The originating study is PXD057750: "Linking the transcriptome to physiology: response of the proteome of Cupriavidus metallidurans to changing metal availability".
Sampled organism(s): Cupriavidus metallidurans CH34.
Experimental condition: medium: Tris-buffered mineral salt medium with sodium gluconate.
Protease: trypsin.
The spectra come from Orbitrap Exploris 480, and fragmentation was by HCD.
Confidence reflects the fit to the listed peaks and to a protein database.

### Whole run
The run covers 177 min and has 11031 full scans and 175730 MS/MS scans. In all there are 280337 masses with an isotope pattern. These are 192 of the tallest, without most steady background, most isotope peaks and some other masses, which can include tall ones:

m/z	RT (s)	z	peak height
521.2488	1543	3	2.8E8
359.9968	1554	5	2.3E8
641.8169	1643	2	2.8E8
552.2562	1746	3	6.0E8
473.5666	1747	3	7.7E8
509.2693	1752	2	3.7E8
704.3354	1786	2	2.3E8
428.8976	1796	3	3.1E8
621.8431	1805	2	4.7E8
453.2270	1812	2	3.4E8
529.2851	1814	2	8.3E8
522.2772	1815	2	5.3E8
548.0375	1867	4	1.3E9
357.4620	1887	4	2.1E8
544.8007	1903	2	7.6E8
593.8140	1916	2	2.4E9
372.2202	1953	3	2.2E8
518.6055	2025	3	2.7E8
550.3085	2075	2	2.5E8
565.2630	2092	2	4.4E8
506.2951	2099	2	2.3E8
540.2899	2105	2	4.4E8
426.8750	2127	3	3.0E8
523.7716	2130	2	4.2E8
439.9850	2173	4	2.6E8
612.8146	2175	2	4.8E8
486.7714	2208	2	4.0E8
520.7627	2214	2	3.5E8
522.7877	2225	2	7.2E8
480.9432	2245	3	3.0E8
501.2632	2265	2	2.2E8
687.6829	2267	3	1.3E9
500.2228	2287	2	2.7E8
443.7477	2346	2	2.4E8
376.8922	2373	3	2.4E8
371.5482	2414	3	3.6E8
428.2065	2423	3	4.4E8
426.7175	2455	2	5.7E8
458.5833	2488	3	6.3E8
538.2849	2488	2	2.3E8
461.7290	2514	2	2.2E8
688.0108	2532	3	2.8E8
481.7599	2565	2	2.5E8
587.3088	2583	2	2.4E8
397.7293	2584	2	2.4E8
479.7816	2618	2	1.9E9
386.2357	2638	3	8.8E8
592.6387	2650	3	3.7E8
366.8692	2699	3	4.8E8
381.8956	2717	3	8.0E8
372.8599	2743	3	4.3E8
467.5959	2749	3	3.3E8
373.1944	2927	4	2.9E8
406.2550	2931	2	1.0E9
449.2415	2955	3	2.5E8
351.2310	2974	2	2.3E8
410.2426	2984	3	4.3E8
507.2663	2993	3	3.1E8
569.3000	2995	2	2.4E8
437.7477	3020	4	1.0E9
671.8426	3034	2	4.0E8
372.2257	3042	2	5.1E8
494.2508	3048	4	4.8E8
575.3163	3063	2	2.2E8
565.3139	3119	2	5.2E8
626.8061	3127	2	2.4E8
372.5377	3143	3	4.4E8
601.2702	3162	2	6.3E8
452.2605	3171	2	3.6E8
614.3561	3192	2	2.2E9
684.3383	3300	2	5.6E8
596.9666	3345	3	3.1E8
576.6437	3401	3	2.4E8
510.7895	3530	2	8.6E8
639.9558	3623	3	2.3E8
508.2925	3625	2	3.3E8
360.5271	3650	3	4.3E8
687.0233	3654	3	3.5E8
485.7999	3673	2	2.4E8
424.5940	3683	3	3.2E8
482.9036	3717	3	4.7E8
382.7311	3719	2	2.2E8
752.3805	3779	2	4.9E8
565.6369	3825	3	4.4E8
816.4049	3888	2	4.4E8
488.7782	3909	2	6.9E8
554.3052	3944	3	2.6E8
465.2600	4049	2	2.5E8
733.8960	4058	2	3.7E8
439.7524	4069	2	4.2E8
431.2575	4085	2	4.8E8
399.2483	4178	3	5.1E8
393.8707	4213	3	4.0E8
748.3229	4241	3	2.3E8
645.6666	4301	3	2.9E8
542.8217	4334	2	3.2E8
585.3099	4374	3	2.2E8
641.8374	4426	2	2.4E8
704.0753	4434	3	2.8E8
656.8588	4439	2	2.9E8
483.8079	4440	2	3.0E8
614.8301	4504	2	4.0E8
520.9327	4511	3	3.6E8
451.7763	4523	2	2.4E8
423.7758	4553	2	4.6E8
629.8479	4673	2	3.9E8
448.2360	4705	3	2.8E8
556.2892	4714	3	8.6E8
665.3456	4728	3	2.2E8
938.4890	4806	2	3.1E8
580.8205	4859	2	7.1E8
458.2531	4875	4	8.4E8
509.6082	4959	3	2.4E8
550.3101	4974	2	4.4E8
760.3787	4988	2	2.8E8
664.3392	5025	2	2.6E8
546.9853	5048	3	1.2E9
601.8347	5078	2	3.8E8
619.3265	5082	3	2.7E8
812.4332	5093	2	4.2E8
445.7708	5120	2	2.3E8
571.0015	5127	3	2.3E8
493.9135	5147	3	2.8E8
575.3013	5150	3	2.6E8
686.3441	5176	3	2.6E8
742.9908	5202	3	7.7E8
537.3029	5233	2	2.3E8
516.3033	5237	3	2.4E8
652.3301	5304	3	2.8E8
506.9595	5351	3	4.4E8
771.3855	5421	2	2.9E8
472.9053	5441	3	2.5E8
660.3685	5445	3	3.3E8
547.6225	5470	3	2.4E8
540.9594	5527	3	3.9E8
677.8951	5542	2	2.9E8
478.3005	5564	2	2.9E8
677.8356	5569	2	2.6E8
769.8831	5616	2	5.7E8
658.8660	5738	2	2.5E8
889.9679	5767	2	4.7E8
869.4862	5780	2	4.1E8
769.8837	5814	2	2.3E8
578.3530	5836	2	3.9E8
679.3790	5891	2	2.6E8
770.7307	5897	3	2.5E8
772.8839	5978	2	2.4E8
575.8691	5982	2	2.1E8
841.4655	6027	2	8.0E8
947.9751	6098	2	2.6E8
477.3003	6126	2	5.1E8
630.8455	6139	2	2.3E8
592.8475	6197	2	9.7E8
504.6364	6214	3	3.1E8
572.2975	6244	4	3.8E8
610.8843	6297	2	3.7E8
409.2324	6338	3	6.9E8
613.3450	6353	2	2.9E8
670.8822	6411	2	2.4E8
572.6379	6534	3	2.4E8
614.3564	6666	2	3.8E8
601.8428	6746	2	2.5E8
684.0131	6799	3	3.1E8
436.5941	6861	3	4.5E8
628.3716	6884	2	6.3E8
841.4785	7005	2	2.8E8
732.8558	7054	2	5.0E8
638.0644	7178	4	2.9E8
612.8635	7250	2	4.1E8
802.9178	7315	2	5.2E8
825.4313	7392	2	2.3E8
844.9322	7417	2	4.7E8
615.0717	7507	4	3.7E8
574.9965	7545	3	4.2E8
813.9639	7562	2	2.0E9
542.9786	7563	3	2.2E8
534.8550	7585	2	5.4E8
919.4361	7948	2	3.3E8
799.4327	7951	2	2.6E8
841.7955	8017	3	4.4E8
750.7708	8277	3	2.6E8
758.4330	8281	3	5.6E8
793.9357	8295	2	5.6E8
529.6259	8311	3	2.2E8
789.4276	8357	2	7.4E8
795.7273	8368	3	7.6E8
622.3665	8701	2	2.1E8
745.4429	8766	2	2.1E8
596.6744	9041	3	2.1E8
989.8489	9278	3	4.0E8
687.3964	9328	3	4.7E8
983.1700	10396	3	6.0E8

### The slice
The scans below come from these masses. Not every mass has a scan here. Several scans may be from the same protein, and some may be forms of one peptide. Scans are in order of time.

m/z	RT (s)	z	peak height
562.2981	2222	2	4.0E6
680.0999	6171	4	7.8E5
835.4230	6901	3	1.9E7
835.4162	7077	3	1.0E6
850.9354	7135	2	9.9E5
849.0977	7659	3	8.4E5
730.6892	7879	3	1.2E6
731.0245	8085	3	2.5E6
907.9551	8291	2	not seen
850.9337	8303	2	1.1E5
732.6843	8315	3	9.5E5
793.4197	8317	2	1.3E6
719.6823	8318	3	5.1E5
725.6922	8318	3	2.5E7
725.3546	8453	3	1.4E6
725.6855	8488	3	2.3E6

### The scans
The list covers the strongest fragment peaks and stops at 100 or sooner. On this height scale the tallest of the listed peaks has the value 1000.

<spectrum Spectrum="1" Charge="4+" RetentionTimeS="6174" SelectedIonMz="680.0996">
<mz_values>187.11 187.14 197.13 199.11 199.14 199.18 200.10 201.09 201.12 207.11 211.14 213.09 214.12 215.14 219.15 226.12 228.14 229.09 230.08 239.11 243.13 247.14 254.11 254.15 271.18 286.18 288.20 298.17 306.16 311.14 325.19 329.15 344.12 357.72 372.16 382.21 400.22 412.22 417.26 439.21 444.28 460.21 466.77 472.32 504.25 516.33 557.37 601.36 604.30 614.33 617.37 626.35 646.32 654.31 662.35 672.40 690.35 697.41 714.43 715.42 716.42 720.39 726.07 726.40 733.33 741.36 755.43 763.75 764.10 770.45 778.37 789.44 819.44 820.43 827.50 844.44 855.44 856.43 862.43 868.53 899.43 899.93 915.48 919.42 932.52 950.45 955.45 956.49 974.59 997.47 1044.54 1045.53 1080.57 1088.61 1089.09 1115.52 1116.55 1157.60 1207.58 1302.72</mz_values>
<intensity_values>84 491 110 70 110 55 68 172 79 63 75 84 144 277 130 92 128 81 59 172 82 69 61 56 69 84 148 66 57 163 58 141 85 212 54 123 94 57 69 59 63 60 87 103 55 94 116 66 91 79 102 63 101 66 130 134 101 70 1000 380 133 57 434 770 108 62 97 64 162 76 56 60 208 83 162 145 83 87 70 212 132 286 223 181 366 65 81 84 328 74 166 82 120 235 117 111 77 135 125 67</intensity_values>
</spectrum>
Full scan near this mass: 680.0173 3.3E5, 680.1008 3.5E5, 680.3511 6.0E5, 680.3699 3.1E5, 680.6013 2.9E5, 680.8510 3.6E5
Likeliest peptide: SVKDM(ox)INDPVWNNDVFLPTVGK(cam)R
P(correct): 70%
Lower-ranked matches: something else (30%)
Marked peaks: y3 = 417.26 | y4 = 516.33 | y5 = 617.37 | y6 = 714.43 | y6^2 = 357.72 | y7 = 827.50 | y8 = 974.59 | y11 = 1302.72 | y21^3 = 844.44 | b2 = 187.11 | b6 = 690.35 | b8 = 919.42 | b8^2 = 460.21 | b10 = 1115.52 | y6-17 = 697.41 | b3-17 = 298.17 | b4-18 = 412.22 | b6-64 = 626.35 | int NDV = 329.15 | int NND = 344.12 | int KDM(ox)I = 504.25

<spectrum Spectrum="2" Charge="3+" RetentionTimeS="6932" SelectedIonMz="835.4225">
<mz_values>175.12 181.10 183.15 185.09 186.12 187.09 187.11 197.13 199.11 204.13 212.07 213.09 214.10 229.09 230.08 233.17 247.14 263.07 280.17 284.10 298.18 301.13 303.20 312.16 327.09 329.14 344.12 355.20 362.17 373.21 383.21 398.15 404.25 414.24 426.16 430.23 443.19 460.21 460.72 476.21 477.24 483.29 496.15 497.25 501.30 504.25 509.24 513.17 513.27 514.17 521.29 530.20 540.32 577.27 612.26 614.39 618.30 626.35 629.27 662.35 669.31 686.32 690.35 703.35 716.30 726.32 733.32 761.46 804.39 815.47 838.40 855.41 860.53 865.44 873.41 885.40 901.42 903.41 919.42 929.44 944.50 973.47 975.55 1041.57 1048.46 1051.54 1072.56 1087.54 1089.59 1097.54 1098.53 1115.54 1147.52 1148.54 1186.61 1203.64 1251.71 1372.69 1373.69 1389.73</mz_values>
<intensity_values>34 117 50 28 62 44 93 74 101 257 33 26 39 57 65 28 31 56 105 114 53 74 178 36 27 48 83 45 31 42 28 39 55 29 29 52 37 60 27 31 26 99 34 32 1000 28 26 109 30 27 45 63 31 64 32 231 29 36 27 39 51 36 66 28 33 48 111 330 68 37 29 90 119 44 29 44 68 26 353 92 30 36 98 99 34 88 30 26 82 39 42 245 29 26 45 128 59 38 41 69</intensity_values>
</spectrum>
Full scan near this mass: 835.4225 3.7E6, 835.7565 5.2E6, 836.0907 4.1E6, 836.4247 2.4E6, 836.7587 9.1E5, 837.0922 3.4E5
Likeliest peptide: SVKDM(ox)INDPVWNNDVFLPTVGK
P(correct): 99%
Marked peaks: y2 = 204.13 | y3 = 303.20 | y4 = 404.25 | y5 = 501.30 | y6 = 614.39 | y7 = 761.46 | y8 = 860.53 | y9 = 975.55 | y10 = 1089.59 | y11 = 1203.64 | y12 = 1389.73 | b2 = 187.11 | b4 = 430.23 | b5 = 577.27 | b6 = 690.35 | b7 = 804.39 | b8 = 919.42 | b8^2 = 460.21 | b10 = 1115.54 | y2-18 = 186.12 | y5-18 = 483.29 | y10-17 = 1072.56 | y11-17 = 1186.61 | y12-17 = 1372.69 | b3-17 = 298.18 | b5-64 = 513.27 | b6-64 = 626.35 | b8-18 = 901.42 | b10-64 = 1051.54 | b10-18 = 1097.54 | a6 = 662.35 | int PT-18 = 181.10 | int DP-28 = 185.09 | int PV = 197.13 | int PT = 199.11 | int DP = 213.09 | int NN = 229.09 | int ND = 230.08 | int VF = 247.14 | int DM(ox) = 263.07 | int WN = 301.13 | int DPV = 312.16 | int NDV = 329.14 | int NND = 344.12 | int PTVG = 355.20 | int DVF = 362.17 | int PVW = 383.21 | int NNDV = 443.19 | int NDVF = 476.21 | int PVWN = 497.25 | int KDM(ox)I = 504.25 | int WNND = 530.20 | int PVWNND = 726.32 | y12-17 M+1 = 1373.69

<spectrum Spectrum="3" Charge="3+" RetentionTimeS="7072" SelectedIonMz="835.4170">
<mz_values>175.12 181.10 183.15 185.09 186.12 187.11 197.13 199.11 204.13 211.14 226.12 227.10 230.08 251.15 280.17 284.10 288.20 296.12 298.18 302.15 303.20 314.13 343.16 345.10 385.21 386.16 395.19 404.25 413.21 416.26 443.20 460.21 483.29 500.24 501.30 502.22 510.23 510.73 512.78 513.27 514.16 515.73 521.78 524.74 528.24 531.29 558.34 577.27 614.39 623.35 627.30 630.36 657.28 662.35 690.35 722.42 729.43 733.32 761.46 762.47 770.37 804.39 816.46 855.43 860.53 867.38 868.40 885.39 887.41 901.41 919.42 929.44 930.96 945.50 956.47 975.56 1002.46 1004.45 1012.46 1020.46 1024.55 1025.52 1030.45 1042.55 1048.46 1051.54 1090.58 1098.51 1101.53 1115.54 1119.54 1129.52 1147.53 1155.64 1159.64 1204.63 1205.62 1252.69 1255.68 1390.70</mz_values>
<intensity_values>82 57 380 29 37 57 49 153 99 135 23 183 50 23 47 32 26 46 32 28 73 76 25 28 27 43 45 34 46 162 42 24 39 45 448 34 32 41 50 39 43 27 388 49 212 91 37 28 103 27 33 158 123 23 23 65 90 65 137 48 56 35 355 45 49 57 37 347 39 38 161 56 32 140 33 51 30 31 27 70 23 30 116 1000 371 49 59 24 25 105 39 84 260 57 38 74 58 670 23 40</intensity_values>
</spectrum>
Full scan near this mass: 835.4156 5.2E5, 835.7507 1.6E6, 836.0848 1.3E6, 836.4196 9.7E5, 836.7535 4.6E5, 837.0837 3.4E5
The same precursor as scan 2, but 2 min later. Shared peaks include scan 2's y2, y3, y4, y5, y6, y7, y8 and y9.
Likeliest peptide: SVKDM(ox)INDPVWNNDVFLPTVGK
P(correct): 90%
Marked peaks: y2 = 204.13 | y3 = 303.20 | y4 = 404.25 | y5 = 501.30 | y5^2 = 251.15 | y6 = 614.39 | y7 = 761.46 | y8 = 860.53 | y9 = 975.56 | b2 = 187.11 | b5 = 577.27 | b6 = 690.35 | b7 = 804.39 | b8 = 919.42 | b8^2 = 460.21 | b10 = 1115.54 | b19^2 = 1101.53 | y2-18 = 186.12 | y5-18 = 483.29 | b3-17 = 298.18 | b4-17 = 413.21 | b5-64 = 513.27 | b8-18 = 901.41 | b10-64 = 1051.54 | b10-17 = 1098.51 | a6 = 662.35

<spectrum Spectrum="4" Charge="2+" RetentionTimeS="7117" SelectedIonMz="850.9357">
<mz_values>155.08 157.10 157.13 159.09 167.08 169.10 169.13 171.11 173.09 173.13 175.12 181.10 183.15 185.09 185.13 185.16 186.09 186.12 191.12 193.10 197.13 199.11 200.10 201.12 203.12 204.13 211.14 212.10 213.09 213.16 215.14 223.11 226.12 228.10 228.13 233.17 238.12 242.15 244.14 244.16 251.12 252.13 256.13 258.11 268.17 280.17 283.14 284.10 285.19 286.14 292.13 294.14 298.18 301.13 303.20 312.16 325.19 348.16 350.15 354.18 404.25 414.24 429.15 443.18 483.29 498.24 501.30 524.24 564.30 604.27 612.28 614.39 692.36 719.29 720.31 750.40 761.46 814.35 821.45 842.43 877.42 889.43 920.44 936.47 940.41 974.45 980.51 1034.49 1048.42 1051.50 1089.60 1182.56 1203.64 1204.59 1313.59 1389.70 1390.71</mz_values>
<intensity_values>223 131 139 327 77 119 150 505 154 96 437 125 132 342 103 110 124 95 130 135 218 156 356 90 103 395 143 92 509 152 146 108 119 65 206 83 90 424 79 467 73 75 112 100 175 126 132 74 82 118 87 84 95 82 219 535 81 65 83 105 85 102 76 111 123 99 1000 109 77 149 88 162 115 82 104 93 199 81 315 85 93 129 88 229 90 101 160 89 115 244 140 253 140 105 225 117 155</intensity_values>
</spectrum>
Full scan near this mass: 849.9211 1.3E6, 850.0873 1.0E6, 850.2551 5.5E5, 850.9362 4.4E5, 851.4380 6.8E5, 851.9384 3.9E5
Against scan 3, the neutral mass is about 803.37 Da lighter. The peaks in common include scan 3's y2, y3, y4, y5, y6 and y7.
Likeliest peptide: DPVWNNDVFLPTVGK
P(correct): 99%
Marked peaks: y2 = 204.13 | y3 = 303.20 | y4 = 404.25 | y5 = 501.30 | y6 = 614.39 | y7 = 761.46 | y10 = 1089.60 | y11 = 1203.64 | y12 = 1389.70 | b2 = 213.09 | b3 = 312.16 | b4 = 498.24 | b5 = 612.28 | b8 = 940.41 | y2-18 = 186.12 | y3-18 = 285.19 | y5-18 = 483.29 | b3-18 = 294.14 | b10-18 = 1182.56 | a2 = 185.09 | precursor-17^2 = 842.43 | int PTV-18 = 280.17 | int PTV = 298.18 | W immonium = 159.09 | y12 M+1 = 1390.71

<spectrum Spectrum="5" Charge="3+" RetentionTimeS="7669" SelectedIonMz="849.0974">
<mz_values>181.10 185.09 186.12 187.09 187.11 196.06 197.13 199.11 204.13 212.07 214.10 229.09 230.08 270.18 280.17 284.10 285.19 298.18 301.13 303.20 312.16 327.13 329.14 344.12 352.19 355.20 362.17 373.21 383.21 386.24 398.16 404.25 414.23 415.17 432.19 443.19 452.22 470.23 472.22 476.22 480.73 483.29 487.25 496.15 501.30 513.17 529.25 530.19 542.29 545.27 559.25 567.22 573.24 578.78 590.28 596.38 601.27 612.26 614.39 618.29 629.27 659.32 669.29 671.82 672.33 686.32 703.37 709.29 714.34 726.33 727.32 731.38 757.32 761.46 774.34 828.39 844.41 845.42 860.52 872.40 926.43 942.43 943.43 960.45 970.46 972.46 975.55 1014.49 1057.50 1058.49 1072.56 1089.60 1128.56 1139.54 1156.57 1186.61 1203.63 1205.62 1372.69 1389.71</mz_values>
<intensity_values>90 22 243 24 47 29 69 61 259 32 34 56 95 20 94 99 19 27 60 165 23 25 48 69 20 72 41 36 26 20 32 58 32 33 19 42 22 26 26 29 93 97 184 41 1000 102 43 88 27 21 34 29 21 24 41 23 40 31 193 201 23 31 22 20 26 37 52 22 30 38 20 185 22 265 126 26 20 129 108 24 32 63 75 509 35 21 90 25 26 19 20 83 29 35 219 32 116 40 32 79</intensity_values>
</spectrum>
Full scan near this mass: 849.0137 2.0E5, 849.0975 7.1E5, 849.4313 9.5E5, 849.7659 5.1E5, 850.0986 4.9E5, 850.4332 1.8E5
Relative to scan 2, this peptide measures about 41.02 Da heavier. Recurring here: that scan's y5, y6, y7, y8, y9, y10, y11 and y12. Moved by the same mass, divided by the ion's charge: scan 2's b5 to 618.29, b6 to 731.38, b7 to 845.42, b8 to 960.45, b8^2 to 480.73.
Likeliest peptide: SVK(cam)DMINDPVWNNDVFLPTVGK
P(correct): 65%
Lower-ranked matches: (cam)-SVKDMINDPVWNNDVFLPTVGK (5%); something else (30%)
Marked peaks (best match): y2 = 204.13 | y3 = 303.20 | y4 = 404.25 | y5 = 501.30 | y6 = 614.39 | y7 = 761.46 | y8 = 860.52 | y9 = 975.55 | y10 = 1089.60 | y11 = 1203.63 | y12 = 1389.71 | b2 = 187.11 | b4 = 487.25 | b5 = 618.29 | b6 = 731.38 | b7 = 845.42 | b8 = 960.45 | b8^2 = 480.73 | b9 = 1057.50 | b9^2 = 529.25 | b10 = 1156.57 | b11^2 = 671.82 | y2-18 = 186.12 | y3-18 = 285.19 | y4-18 = 386.24 | y5-18 = 483.29 | y6-18 = 596.38 | y10-17 = 1072.56 | y11-17 = 1186.61 | y12-17 = 1372.69 | b3-17 = 355.20 | b4-17 = 470.23 | b5-17 = 601.27 | b6-17 = 714.34 | b7-17 = 828.39 | b8-18 = 942.43 | b8-17 = 943.43 | b8-17^2 = 472.22 | b10-17 = 1139.54 | b17-17^2 = 1014.49 | int PT-18 = 181.10 | int PV = 197.13 | int PT = 199.11 | int NN = 229.09 | int ND = 230.08 | int PTV-18 = 280.17 | int PTV = 298.18 | int WN = 301.13 | int DPV = 312.16 | int NDP = 327.13 | int NDV = 329.14 | int NND = 344.12 | int DVF = 362.17 | int PVW = 383.21 | int WNN = 415.17 | int K(cam)DM = 432.19 | int NNDV = 443.19 | int NDVF = 476.22 | int K(cam)DMI = 545.27 | b11^2 M+1 = 672.33

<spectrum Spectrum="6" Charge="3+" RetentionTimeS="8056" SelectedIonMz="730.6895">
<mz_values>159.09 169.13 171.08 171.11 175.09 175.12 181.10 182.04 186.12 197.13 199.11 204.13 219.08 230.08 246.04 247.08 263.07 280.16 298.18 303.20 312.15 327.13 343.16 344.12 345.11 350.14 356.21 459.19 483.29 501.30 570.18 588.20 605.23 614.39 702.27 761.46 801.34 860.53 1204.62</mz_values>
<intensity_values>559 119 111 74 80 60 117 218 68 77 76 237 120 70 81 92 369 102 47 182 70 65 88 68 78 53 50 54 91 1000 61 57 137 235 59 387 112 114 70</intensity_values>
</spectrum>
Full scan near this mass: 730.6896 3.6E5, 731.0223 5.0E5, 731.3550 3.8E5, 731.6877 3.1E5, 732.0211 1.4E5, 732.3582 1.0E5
Compared with scan 3, the neutral mass is about 314.18 Da lighter. The peaks in common include that scan's y2, y3, y5, y6, y7 and y8. Moved by the same mass: scan 3's b8 to 605.23 (b5 here), b10 to 801.34 (b7 here).
Likeliest peptide: DM(ox)INDPVWNNDVFLPTVGK
P(correct): 99%
Marked peaks: y2 = 204.13 | y3 = 303.20 | y5 = 501.30 | y6 = 614.39 | y7 = 761.46 | y8 = 860.53 | b2 = 263.07 | b5 = 605.23 | b6 = 702.27 | b7 = 801.34 | y2-18 = 186.12 | y5-18 = 483.29 | b3-64 = 312.15 | b5-17 = 588.20 | int PV-28 = 169.13 | int PT-28 = 171.11 | int PT-18 = 181.10 | int PV = 197.13 | int PT = 199.11 | int ND = 230.08 | int PTV-18 = 280.16 | int PTV = 298.18 | int IND = 343.16 | W immonium = 159.09

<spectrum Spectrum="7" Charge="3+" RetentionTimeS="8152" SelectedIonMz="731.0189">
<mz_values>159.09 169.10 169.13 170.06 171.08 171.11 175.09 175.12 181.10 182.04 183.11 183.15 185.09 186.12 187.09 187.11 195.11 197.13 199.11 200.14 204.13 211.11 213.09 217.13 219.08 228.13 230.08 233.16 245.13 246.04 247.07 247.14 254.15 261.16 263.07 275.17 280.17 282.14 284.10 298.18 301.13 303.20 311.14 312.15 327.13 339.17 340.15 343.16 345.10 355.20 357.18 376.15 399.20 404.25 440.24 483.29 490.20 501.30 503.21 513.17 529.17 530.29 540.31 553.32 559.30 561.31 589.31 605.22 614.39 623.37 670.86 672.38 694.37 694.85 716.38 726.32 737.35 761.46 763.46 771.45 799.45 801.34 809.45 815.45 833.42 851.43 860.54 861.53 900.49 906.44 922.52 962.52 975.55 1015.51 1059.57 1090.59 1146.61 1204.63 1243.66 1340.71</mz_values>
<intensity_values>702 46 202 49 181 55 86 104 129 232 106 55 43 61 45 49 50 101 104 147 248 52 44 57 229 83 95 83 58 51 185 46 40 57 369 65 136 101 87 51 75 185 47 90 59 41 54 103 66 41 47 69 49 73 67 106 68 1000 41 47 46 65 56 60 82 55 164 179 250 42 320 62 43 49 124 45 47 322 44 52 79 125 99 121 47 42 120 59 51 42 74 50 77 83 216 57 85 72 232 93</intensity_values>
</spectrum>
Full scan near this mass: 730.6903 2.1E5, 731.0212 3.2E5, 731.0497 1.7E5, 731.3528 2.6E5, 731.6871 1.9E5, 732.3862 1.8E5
Against scan 6, this peptide measures about 0.99 Da heavier. Shared peaks include that scan's b2, b5, b7, y2, y3, y5, y6 and y7.
Likeliest peptide: DM(ox)INDPVWNN(deam)DVFLPTVGK
P(correct): 70%
Lower-ranked matches: DM(ox)INDPVWN(deam)NDVFLPTVGK (25%)
Marked peaks (best match): y2 = 204.13 | y3 = 303.20 | y4 = 404.25 | y5 = 501.30 | y6 = 614.39 | y7 = 761.46 | y9 = 975.55 | y10 = 1090.59 | y11 = 1204.63 | y15^2 = 851.43 | b2 = 263.07 | b3 = 376.15 | b4 = 490.20 | b5 = 605.22 | b7 = 801.34 | y2-18 = 186.12 | y2-17 = 187.11 | y5-18 = 483.29 | b3-64 = 312.15 | b7-64 = 737.35 | int PTV-18 = 280.17 | int PTV = 298.18 | int NDP = 327.13 | int IND = 343.16 | int NN(deam)D = 345.10 | int PTVG = 355.20 | W immonium = 159.09

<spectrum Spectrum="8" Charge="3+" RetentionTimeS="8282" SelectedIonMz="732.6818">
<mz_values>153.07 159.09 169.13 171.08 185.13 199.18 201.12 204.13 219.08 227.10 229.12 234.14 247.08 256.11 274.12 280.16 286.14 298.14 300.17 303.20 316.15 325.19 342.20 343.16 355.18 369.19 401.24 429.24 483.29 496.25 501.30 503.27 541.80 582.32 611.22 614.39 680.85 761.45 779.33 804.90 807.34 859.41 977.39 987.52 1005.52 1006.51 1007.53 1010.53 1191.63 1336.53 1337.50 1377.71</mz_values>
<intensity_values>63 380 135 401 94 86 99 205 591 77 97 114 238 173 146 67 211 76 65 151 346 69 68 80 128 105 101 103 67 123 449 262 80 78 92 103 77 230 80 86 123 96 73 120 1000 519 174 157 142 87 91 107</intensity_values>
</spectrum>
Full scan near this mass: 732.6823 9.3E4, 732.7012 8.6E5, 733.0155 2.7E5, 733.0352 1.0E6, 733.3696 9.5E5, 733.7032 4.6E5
Against scan 6, the neutral mass is about 5.98 Da heavier. Recurring here: that scan's y2, y3, y5, y6 and y7. Shifted by that mass: scan 6's b5 to 611.22.
Likeliest peptide: DMINDPVWNNDVFLPTVGK, carrying a sodium ion in place of a proton (+21.982 Da) at an undetermined site
P(correct): 90%
Marked peaks: y2 = 204.13 | y3 = 303.20 | y5 = 501.30 | y6 = 614.39 | y7 = 761.45 | b2 = 247.08 | b5 = 611.22 | b7 = 807.34 | b11 = 1336.53 | y5-18 = 483.29 | a2 = 219.08 | a7 = 779.33 | W immonium = 159.09

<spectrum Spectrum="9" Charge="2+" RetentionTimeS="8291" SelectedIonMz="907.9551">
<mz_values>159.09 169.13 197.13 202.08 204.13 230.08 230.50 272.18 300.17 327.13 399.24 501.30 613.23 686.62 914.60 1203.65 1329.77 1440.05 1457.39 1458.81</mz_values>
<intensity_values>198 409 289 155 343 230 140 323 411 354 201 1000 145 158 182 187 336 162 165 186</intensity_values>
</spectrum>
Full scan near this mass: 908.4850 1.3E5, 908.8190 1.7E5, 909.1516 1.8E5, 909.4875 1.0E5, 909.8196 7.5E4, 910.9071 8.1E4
Relative to scan 4, the neutral mass is about 114.04 Da heavier. Shared peaks include that scan's y2, y5 and y11. Moved by the same mass: that scan's b2 to 327.13 (b3 here).
Likeliest peptide: NDPVWNNDVFLPTVGK
P(correct): 85%
Lower-ranked matches: something else (15%)
Marked peaks: y2 = 204.13 | y5 = 501.30 | y11 = 1203.65 | b2 = 230.08 | b3 = 327.13 | a2 = 202.08 | int PV-28 = 169.13 | int PV = 197.13 | W immonium = 159.09

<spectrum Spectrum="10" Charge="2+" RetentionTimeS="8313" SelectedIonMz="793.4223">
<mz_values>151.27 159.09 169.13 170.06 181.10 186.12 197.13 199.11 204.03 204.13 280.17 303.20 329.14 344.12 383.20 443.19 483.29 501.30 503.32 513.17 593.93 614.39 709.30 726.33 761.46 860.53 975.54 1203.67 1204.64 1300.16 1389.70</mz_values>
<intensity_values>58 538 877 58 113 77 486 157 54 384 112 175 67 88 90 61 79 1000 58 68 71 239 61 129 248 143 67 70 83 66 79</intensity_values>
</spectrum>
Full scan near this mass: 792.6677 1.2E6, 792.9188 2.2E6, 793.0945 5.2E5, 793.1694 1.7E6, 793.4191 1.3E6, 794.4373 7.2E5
Against scan 4, this peptide measures about 115.03 Da lighter. The peaks in common include that scan's y2, y3, y5, y6, y7 and y12. Moved by the same mass: scan 4's b3 to 197.13 (b2 here).
Likeliest peptide: PVWNNDVFLPTVGK
P(correct): 99%
Marked peaks: y2 = 204.13 | y3 = 303.20 | y5 = 501.30 | y6 = 614.39 | y7 = 761.46 | y8 = 860.53 | y9 = 975.54 | y12 = 1389.70 | b2 = 197.13 | b6 = 726.33 | y2-18 = 186.12 | y5-18 = 483.29 | b6-17 = 709.30 | a2 = 169.13 | int PT-18 = 181.10 | int PT = 199.11 | int NDV = 329.14 | int NND = 344.12 | int NNDV = 443.19 | W immonium = 159.09

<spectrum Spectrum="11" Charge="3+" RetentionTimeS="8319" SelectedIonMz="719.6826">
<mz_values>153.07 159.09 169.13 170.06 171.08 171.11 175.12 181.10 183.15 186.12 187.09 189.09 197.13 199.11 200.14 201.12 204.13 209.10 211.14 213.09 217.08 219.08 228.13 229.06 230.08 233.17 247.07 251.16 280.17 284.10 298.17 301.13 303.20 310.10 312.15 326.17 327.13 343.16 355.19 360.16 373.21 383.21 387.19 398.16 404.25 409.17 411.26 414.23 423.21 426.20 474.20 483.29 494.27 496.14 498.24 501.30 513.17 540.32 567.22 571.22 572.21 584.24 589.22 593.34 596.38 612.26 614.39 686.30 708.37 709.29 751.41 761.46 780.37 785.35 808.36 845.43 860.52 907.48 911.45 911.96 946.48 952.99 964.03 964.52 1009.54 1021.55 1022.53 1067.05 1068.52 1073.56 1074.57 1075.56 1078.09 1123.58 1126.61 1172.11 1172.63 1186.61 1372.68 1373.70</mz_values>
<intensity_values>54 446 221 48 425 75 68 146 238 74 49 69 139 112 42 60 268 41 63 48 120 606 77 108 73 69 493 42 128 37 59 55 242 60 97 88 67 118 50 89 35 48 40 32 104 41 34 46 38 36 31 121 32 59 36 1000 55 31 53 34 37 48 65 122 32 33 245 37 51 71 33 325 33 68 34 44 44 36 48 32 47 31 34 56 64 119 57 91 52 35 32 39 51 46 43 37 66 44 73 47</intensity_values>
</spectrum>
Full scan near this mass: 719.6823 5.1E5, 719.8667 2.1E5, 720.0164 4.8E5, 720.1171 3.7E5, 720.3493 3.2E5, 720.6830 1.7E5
Likeliest peptide: DMINDPVWNN(-nh3)DVFLPTVGK
P(correct): 35%
Lower-ranked matches: DMINDPVWN(-nh3)NDVFLPTVGK (35%); something else (30%)
Marked peaks (best match): y2 = 204.13 | y3 = 303.20 | y4 = 404.25 | y5 = 501.30 | y5^2 = 251.16 | y6 = 614.39 | y7 = 761.46 | y8 = 860.52 | y11 = 1186.61 | b2 = 247.07 | b3 = 360.16 | b4 = 474.20 | b5 = 589.22 | b7 = 785.35 | y2-18 = 186.12 | y5-18 = 483.29 | y6-18 = 596.38 | b2-18 = 229.06 | b5-18 = 571.22 | b5-17 = 572.21 | a2 = 219.08 | int PV-28 = 169.13 | int PT-28 = 171.11 | int PT-18 = 181.10 | int LP-28 = 183.15 | int PV = 197.13 | int PT = 199.11 | int IN-28 = 200.14 | int TV = 201.12 | int LP = 211.14 | int DP = 213.09 | int IN = 228.13 | int ND = 230.08 | int PTV-18 = 280.17 | int PTV = 298.17 | int DPV = 312.15 | int IND = 343.16 | int PTVG = 355.19 | int PVW = 383.21 | int LPTV = 411.26 | int NDPV = 426.20 | int DPVW = 498.24 | int WNN(-nh3)D = 513.17 | W immonium = 159.09

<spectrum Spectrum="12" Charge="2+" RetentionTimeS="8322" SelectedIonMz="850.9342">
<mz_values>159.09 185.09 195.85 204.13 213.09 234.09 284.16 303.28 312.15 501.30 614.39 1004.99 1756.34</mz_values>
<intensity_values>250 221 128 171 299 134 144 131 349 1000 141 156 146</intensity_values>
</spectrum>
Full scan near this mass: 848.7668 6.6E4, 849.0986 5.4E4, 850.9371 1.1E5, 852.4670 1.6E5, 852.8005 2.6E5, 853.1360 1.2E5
Same precursor as scan 4, but 20 min later. Shared peaks include scan 4's b2, b3, y2, y5 and y6.
Likeliest peptide: DPVWNNDVFLPTVGK
P(correct): 90%
Marked peaks: y2 = 204.13 | y5 = 501.30 | y6 = 614.39 | b2 = 213.09 | b3 = 312.15 | a2 = 185.09 | a3 = 284.16 | W immonium = 159.09

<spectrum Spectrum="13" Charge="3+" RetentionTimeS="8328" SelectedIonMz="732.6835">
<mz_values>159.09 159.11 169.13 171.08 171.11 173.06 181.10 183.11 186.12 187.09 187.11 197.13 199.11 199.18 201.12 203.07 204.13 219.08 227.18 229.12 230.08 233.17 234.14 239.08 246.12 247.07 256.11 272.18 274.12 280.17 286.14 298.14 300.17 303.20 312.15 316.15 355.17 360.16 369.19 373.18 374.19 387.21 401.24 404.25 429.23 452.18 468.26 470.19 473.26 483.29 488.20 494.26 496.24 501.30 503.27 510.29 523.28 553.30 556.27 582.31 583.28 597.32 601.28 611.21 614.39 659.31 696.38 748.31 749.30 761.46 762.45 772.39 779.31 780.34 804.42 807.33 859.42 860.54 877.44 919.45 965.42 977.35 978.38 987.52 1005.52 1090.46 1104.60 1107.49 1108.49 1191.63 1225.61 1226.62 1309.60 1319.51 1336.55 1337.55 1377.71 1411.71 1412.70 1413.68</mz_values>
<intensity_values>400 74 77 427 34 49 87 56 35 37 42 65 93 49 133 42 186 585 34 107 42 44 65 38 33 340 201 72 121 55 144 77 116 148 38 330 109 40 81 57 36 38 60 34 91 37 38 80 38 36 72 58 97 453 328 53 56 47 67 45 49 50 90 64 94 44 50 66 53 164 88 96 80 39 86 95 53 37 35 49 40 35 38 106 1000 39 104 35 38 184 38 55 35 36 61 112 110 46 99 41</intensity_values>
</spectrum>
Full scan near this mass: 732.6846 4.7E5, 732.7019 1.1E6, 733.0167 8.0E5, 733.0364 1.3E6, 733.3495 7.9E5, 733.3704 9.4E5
The same precursor as scan 8. The peaks in common include scan 8's b2, b5, b7, y2, y3, y5, y6 and y7.
Likeliest peptide: DMINDPVWNNDVFLPTVGK, carrying a sodium ion in place of a proton (+21.982 Da) at an undetermined site
P(correct): 90%
Marked peaks: y2 = 204.13 | y3 = 303.20 | y4 = 404.25 | y5 = 501.30 | y6 = 614.39 | y7 = 761.46 | b2 = 247.07 | b3 = 360.16 | b5 = 611.21 | b7 = 807.33 | y2-18 = 186.12 | y2-17 = 187.11 | y5-18 = 483.29 | b11-17 = 1319.51 | a2 = 219.08 | W immonium = 159.09

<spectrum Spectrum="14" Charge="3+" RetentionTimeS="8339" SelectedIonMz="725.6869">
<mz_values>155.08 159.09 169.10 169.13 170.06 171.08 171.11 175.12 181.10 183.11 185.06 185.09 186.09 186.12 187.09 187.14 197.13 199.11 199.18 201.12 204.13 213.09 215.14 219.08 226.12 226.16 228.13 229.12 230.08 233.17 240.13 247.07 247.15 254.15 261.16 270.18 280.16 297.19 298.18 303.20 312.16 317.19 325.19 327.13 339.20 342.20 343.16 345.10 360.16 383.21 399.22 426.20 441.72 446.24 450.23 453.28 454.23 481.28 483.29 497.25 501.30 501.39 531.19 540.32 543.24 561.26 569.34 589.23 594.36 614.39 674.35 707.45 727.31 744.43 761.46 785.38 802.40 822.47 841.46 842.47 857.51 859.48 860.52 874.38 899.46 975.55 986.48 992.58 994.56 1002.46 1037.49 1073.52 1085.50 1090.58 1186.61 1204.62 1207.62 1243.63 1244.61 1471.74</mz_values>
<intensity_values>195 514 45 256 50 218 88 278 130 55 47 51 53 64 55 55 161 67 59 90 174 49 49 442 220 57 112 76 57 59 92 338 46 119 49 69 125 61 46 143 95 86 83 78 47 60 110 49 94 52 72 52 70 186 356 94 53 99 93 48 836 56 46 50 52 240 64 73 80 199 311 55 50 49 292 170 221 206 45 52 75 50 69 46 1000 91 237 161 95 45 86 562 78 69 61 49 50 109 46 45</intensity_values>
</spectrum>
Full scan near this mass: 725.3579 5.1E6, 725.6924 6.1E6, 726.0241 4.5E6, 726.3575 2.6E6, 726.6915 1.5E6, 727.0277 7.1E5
Relative to scan 6, the neutral mass is about 15.01 Da lighter. Shared peaks include scan 6's y2, y3, y5, y6, y7 and y8.
Likeliest peptide: DMINDPVWNN(deam)DVFLPTVGK
P(correct): 85%
Lower-ranked matches: DMINDPVWN(deam)NDVFLPTVGK (15%)
Marked peaks (best match): y2 = 204.13 | y3 = 303.20 | y5 = 501.30 | y6 = 614.39 | y7 = 761.46 | y8 = 860.52 | y9 = 975.55 | y10 = 1090.58 | y11 = 1204.62 | b2 = 247.07 | b3 = 360.16 | b5 = 589.23 | y2-18 = 186.12 | y5-18 = 483.29 | y7-17 = 744.43 | y11-18 = 1186.61 | y13-18 = 1471.74 | y16-18^2 = 899.46 | a2 = 219.08 | int PTV-18 = 280.16 | int PTV = 298.18 | int DPV = 312.16 | int NDP = 327.13 | int IND = 343.16 | int NN(deam)D = 345.10 | int PVW = 383.21 | int NDPV = 426.20 | int PVWN = 497.25 | int WNN(deam)D = 531.19 | W immonium = 159.09

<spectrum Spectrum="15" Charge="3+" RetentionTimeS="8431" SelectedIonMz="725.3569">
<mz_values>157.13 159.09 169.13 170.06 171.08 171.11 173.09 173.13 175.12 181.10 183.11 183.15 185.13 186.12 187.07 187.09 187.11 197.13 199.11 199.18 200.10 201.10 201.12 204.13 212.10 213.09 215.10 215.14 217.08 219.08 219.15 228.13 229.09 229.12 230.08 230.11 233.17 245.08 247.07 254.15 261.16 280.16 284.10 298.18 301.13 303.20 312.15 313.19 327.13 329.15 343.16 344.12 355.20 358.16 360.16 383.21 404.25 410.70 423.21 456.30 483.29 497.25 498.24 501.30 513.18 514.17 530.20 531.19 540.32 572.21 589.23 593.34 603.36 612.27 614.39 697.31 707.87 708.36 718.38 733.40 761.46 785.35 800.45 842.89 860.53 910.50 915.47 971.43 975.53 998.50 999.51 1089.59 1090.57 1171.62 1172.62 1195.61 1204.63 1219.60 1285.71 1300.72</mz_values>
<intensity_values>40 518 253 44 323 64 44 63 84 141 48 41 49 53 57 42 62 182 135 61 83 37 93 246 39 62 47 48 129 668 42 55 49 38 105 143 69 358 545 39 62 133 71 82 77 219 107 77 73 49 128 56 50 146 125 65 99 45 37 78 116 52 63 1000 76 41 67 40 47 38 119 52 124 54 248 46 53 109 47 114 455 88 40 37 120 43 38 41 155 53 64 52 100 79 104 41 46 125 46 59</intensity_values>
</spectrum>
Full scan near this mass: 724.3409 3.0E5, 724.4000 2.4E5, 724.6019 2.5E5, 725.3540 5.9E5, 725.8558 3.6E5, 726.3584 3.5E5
Relative to scan 14, the neutral mass is about 0.99 Da lighter. Shared peaks include scan 14's b3, b5, y2, y3, y5, y6, y7 and y8. Moved by the same mass: scan 14's y10 to 1089.59.
Likeliest peptide: DMINDPVWNNDVFLPTVGK
P(correct): 99%
Marked peaks: y2 = 204.13 | y3 = 303.20 | y4 = 404.25 | y5 = 501.30 | y6 = 614.39 | y7 = 761.46 | y8 = 860.53 | y10 = 1089.59 | b2 = 247.07 | b3 = 360.16 | b5 = 589.23 | b7 = 785.35 | b8 = 971.43 | y2-18 = 186.12 | y2-17 = 187.11 | y5-18 = 483.29 | b5-17 = 572.21 | a2 = 219.08 | int PV-28 = 169.13 | int PT-28 = 171.11 | int TV-28 = 173.13 | int PT-18 = 181.10 | int TV-18 = 183.11 | int PV = 197.13 | int PT = 199.11 | int TV = 201.12 | int DP = 213.09 | int DV = 215.10 | int IN = 228.13 | int NN = 229.09 | int ND = 230.08 | int FL-28 = 233.17 | int FL = 261.16 | int PTV-18 = 280.16 | int PTV = 298.18 | int WN = 301.13 | int DPV = 312.15 | int NDP = 327.13 | int NDV = 329.15 | int NND = 344.12 | int PTVG = 355.20 | int PVW = 383.21 | int PVWN = 497.25 | int DPVW = 498.24 | int WNND = 530.20 | W immonium = 159.09

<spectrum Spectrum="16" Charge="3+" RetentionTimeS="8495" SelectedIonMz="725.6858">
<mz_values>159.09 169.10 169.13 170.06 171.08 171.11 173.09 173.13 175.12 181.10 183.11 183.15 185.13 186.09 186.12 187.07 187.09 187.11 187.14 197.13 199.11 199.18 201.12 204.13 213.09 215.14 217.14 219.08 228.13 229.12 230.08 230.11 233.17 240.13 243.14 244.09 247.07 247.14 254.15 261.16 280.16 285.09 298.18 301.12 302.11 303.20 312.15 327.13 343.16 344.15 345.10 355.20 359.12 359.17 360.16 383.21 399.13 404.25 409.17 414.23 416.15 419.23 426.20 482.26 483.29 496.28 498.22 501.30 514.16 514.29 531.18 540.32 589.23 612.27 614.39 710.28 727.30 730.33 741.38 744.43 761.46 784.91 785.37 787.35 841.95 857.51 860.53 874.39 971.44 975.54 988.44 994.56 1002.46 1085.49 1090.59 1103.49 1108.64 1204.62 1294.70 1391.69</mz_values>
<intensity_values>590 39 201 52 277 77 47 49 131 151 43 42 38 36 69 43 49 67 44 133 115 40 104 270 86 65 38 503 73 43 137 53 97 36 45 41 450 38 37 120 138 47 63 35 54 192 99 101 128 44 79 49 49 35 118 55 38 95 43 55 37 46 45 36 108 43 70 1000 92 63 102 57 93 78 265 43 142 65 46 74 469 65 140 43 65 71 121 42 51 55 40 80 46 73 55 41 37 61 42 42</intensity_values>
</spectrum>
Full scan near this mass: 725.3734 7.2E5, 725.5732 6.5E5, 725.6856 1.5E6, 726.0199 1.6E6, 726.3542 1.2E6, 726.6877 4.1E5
Same precursor as scan 14, but 3 min later. The peaks in common include scan 14's b5, y2, y3, y5, y6, y7, y8 and y11.
Likeliest peptide: DMINDPVWNN(deam)DVFLPTVGK
P(correct): 75%
Lower-ranked matches: DMINDPVWN(deam)NDVFLPTVGK (20%)
Marked peaks (best match): y2 = 204.13 | y3 = 303.20 | y4 = 404.25 | y5 = 501.30 | y6 = 614.39 | y7 = 761.46 | y8 = 860.53 | y11 = 1204.62 | b2 = 247.07 | b3 = 360.16 | b5 = 589.23 | b8 = 971.44 | y2-18 = 186.12 | y2-17 = 187.11 | y5-18 = 483.29 | y7-17 = 744.43 | y14-18^2 = 784.91 | a2 = 219.08 | int PV-28 = 169.13 | int PT-28 = 171.11 | int TV-28 = 173.13 | int PT-18 = 181.10 | int TV-18 = 183.11 | int PV = 197.13 | int PT = 199.11 | int TV = 201.12 | int DP = 213.09 | int ND = 230.08 | int VF = 247.14 | int PTV-18 = 280.16 | int PTV = 298.18 | int DPV = 312.15 | int NDP = 327.13 | int IND = 343.16 | int PTVG = 355.20 | int PVW = 383.21 | int NDPV = 426.20 | int WNN(deam)D = 531.18 | W immonium = 159.09

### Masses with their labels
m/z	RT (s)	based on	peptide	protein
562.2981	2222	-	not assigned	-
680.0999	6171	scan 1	SVKDM(ox)INDPVWNNDVFLPTVGK(cam)R (uncertain)	mdh, if the peptide is right
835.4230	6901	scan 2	SVKDM(ox)INDPVWNNDVFLPTVGK	mdh
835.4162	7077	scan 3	SVKDM(ox)INDPVWNNDVFLPTVGK	mdh
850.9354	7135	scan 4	DPVWNNDVFLPTVGK	mdh
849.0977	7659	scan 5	SVK(cam)DMINDPVWNNDVFLPTVGK (uncertain)	mdh, if the peptide is right
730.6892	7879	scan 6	DM(ox)INDPVWNNDVFLPTVGK	mdh
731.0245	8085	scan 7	DM(ox)INDPVWNN(deam)DVFLPTVGK (site uncertain)	mdh
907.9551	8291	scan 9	NDPVWNNDVFLPTVGK	mdh
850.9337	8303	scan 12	DPVWNNDVFLPTVGK	mdh
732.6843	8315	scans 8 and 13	DMINDPVWNNDVFLPTVGK with a sodium ion in place of a proton (+21.982 Da) (unlocalised)	mdh
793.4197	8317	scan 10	PVWNNDVFLPTVGK	mdh
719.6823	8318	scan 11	DMINDPVWNN(-nh3)DVFLPTVGK (only a guess)	mdh, if the peptide is right
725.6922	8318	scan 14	DMINDPVWNN(deam)DVFLPTVGK (site uncertain)	mdh
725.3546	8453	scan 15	DMINDPVWNNDVFLPTVGK	mdh
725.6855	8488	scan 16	DMINDPVWNN(deam)DVFLPTVGK (site uncertain)	mdh

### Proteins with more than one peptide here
- Scans 2, 3, 4, 6, 7, 8, 9, 10, 12, 13, 14, 15 and 16: 5 peptides of Malate dehydrogenase (mdh, Q1LKG0). These scans cover residues 205-226 of its 327 residues. Scans 1, 5 and 11 may belong here too.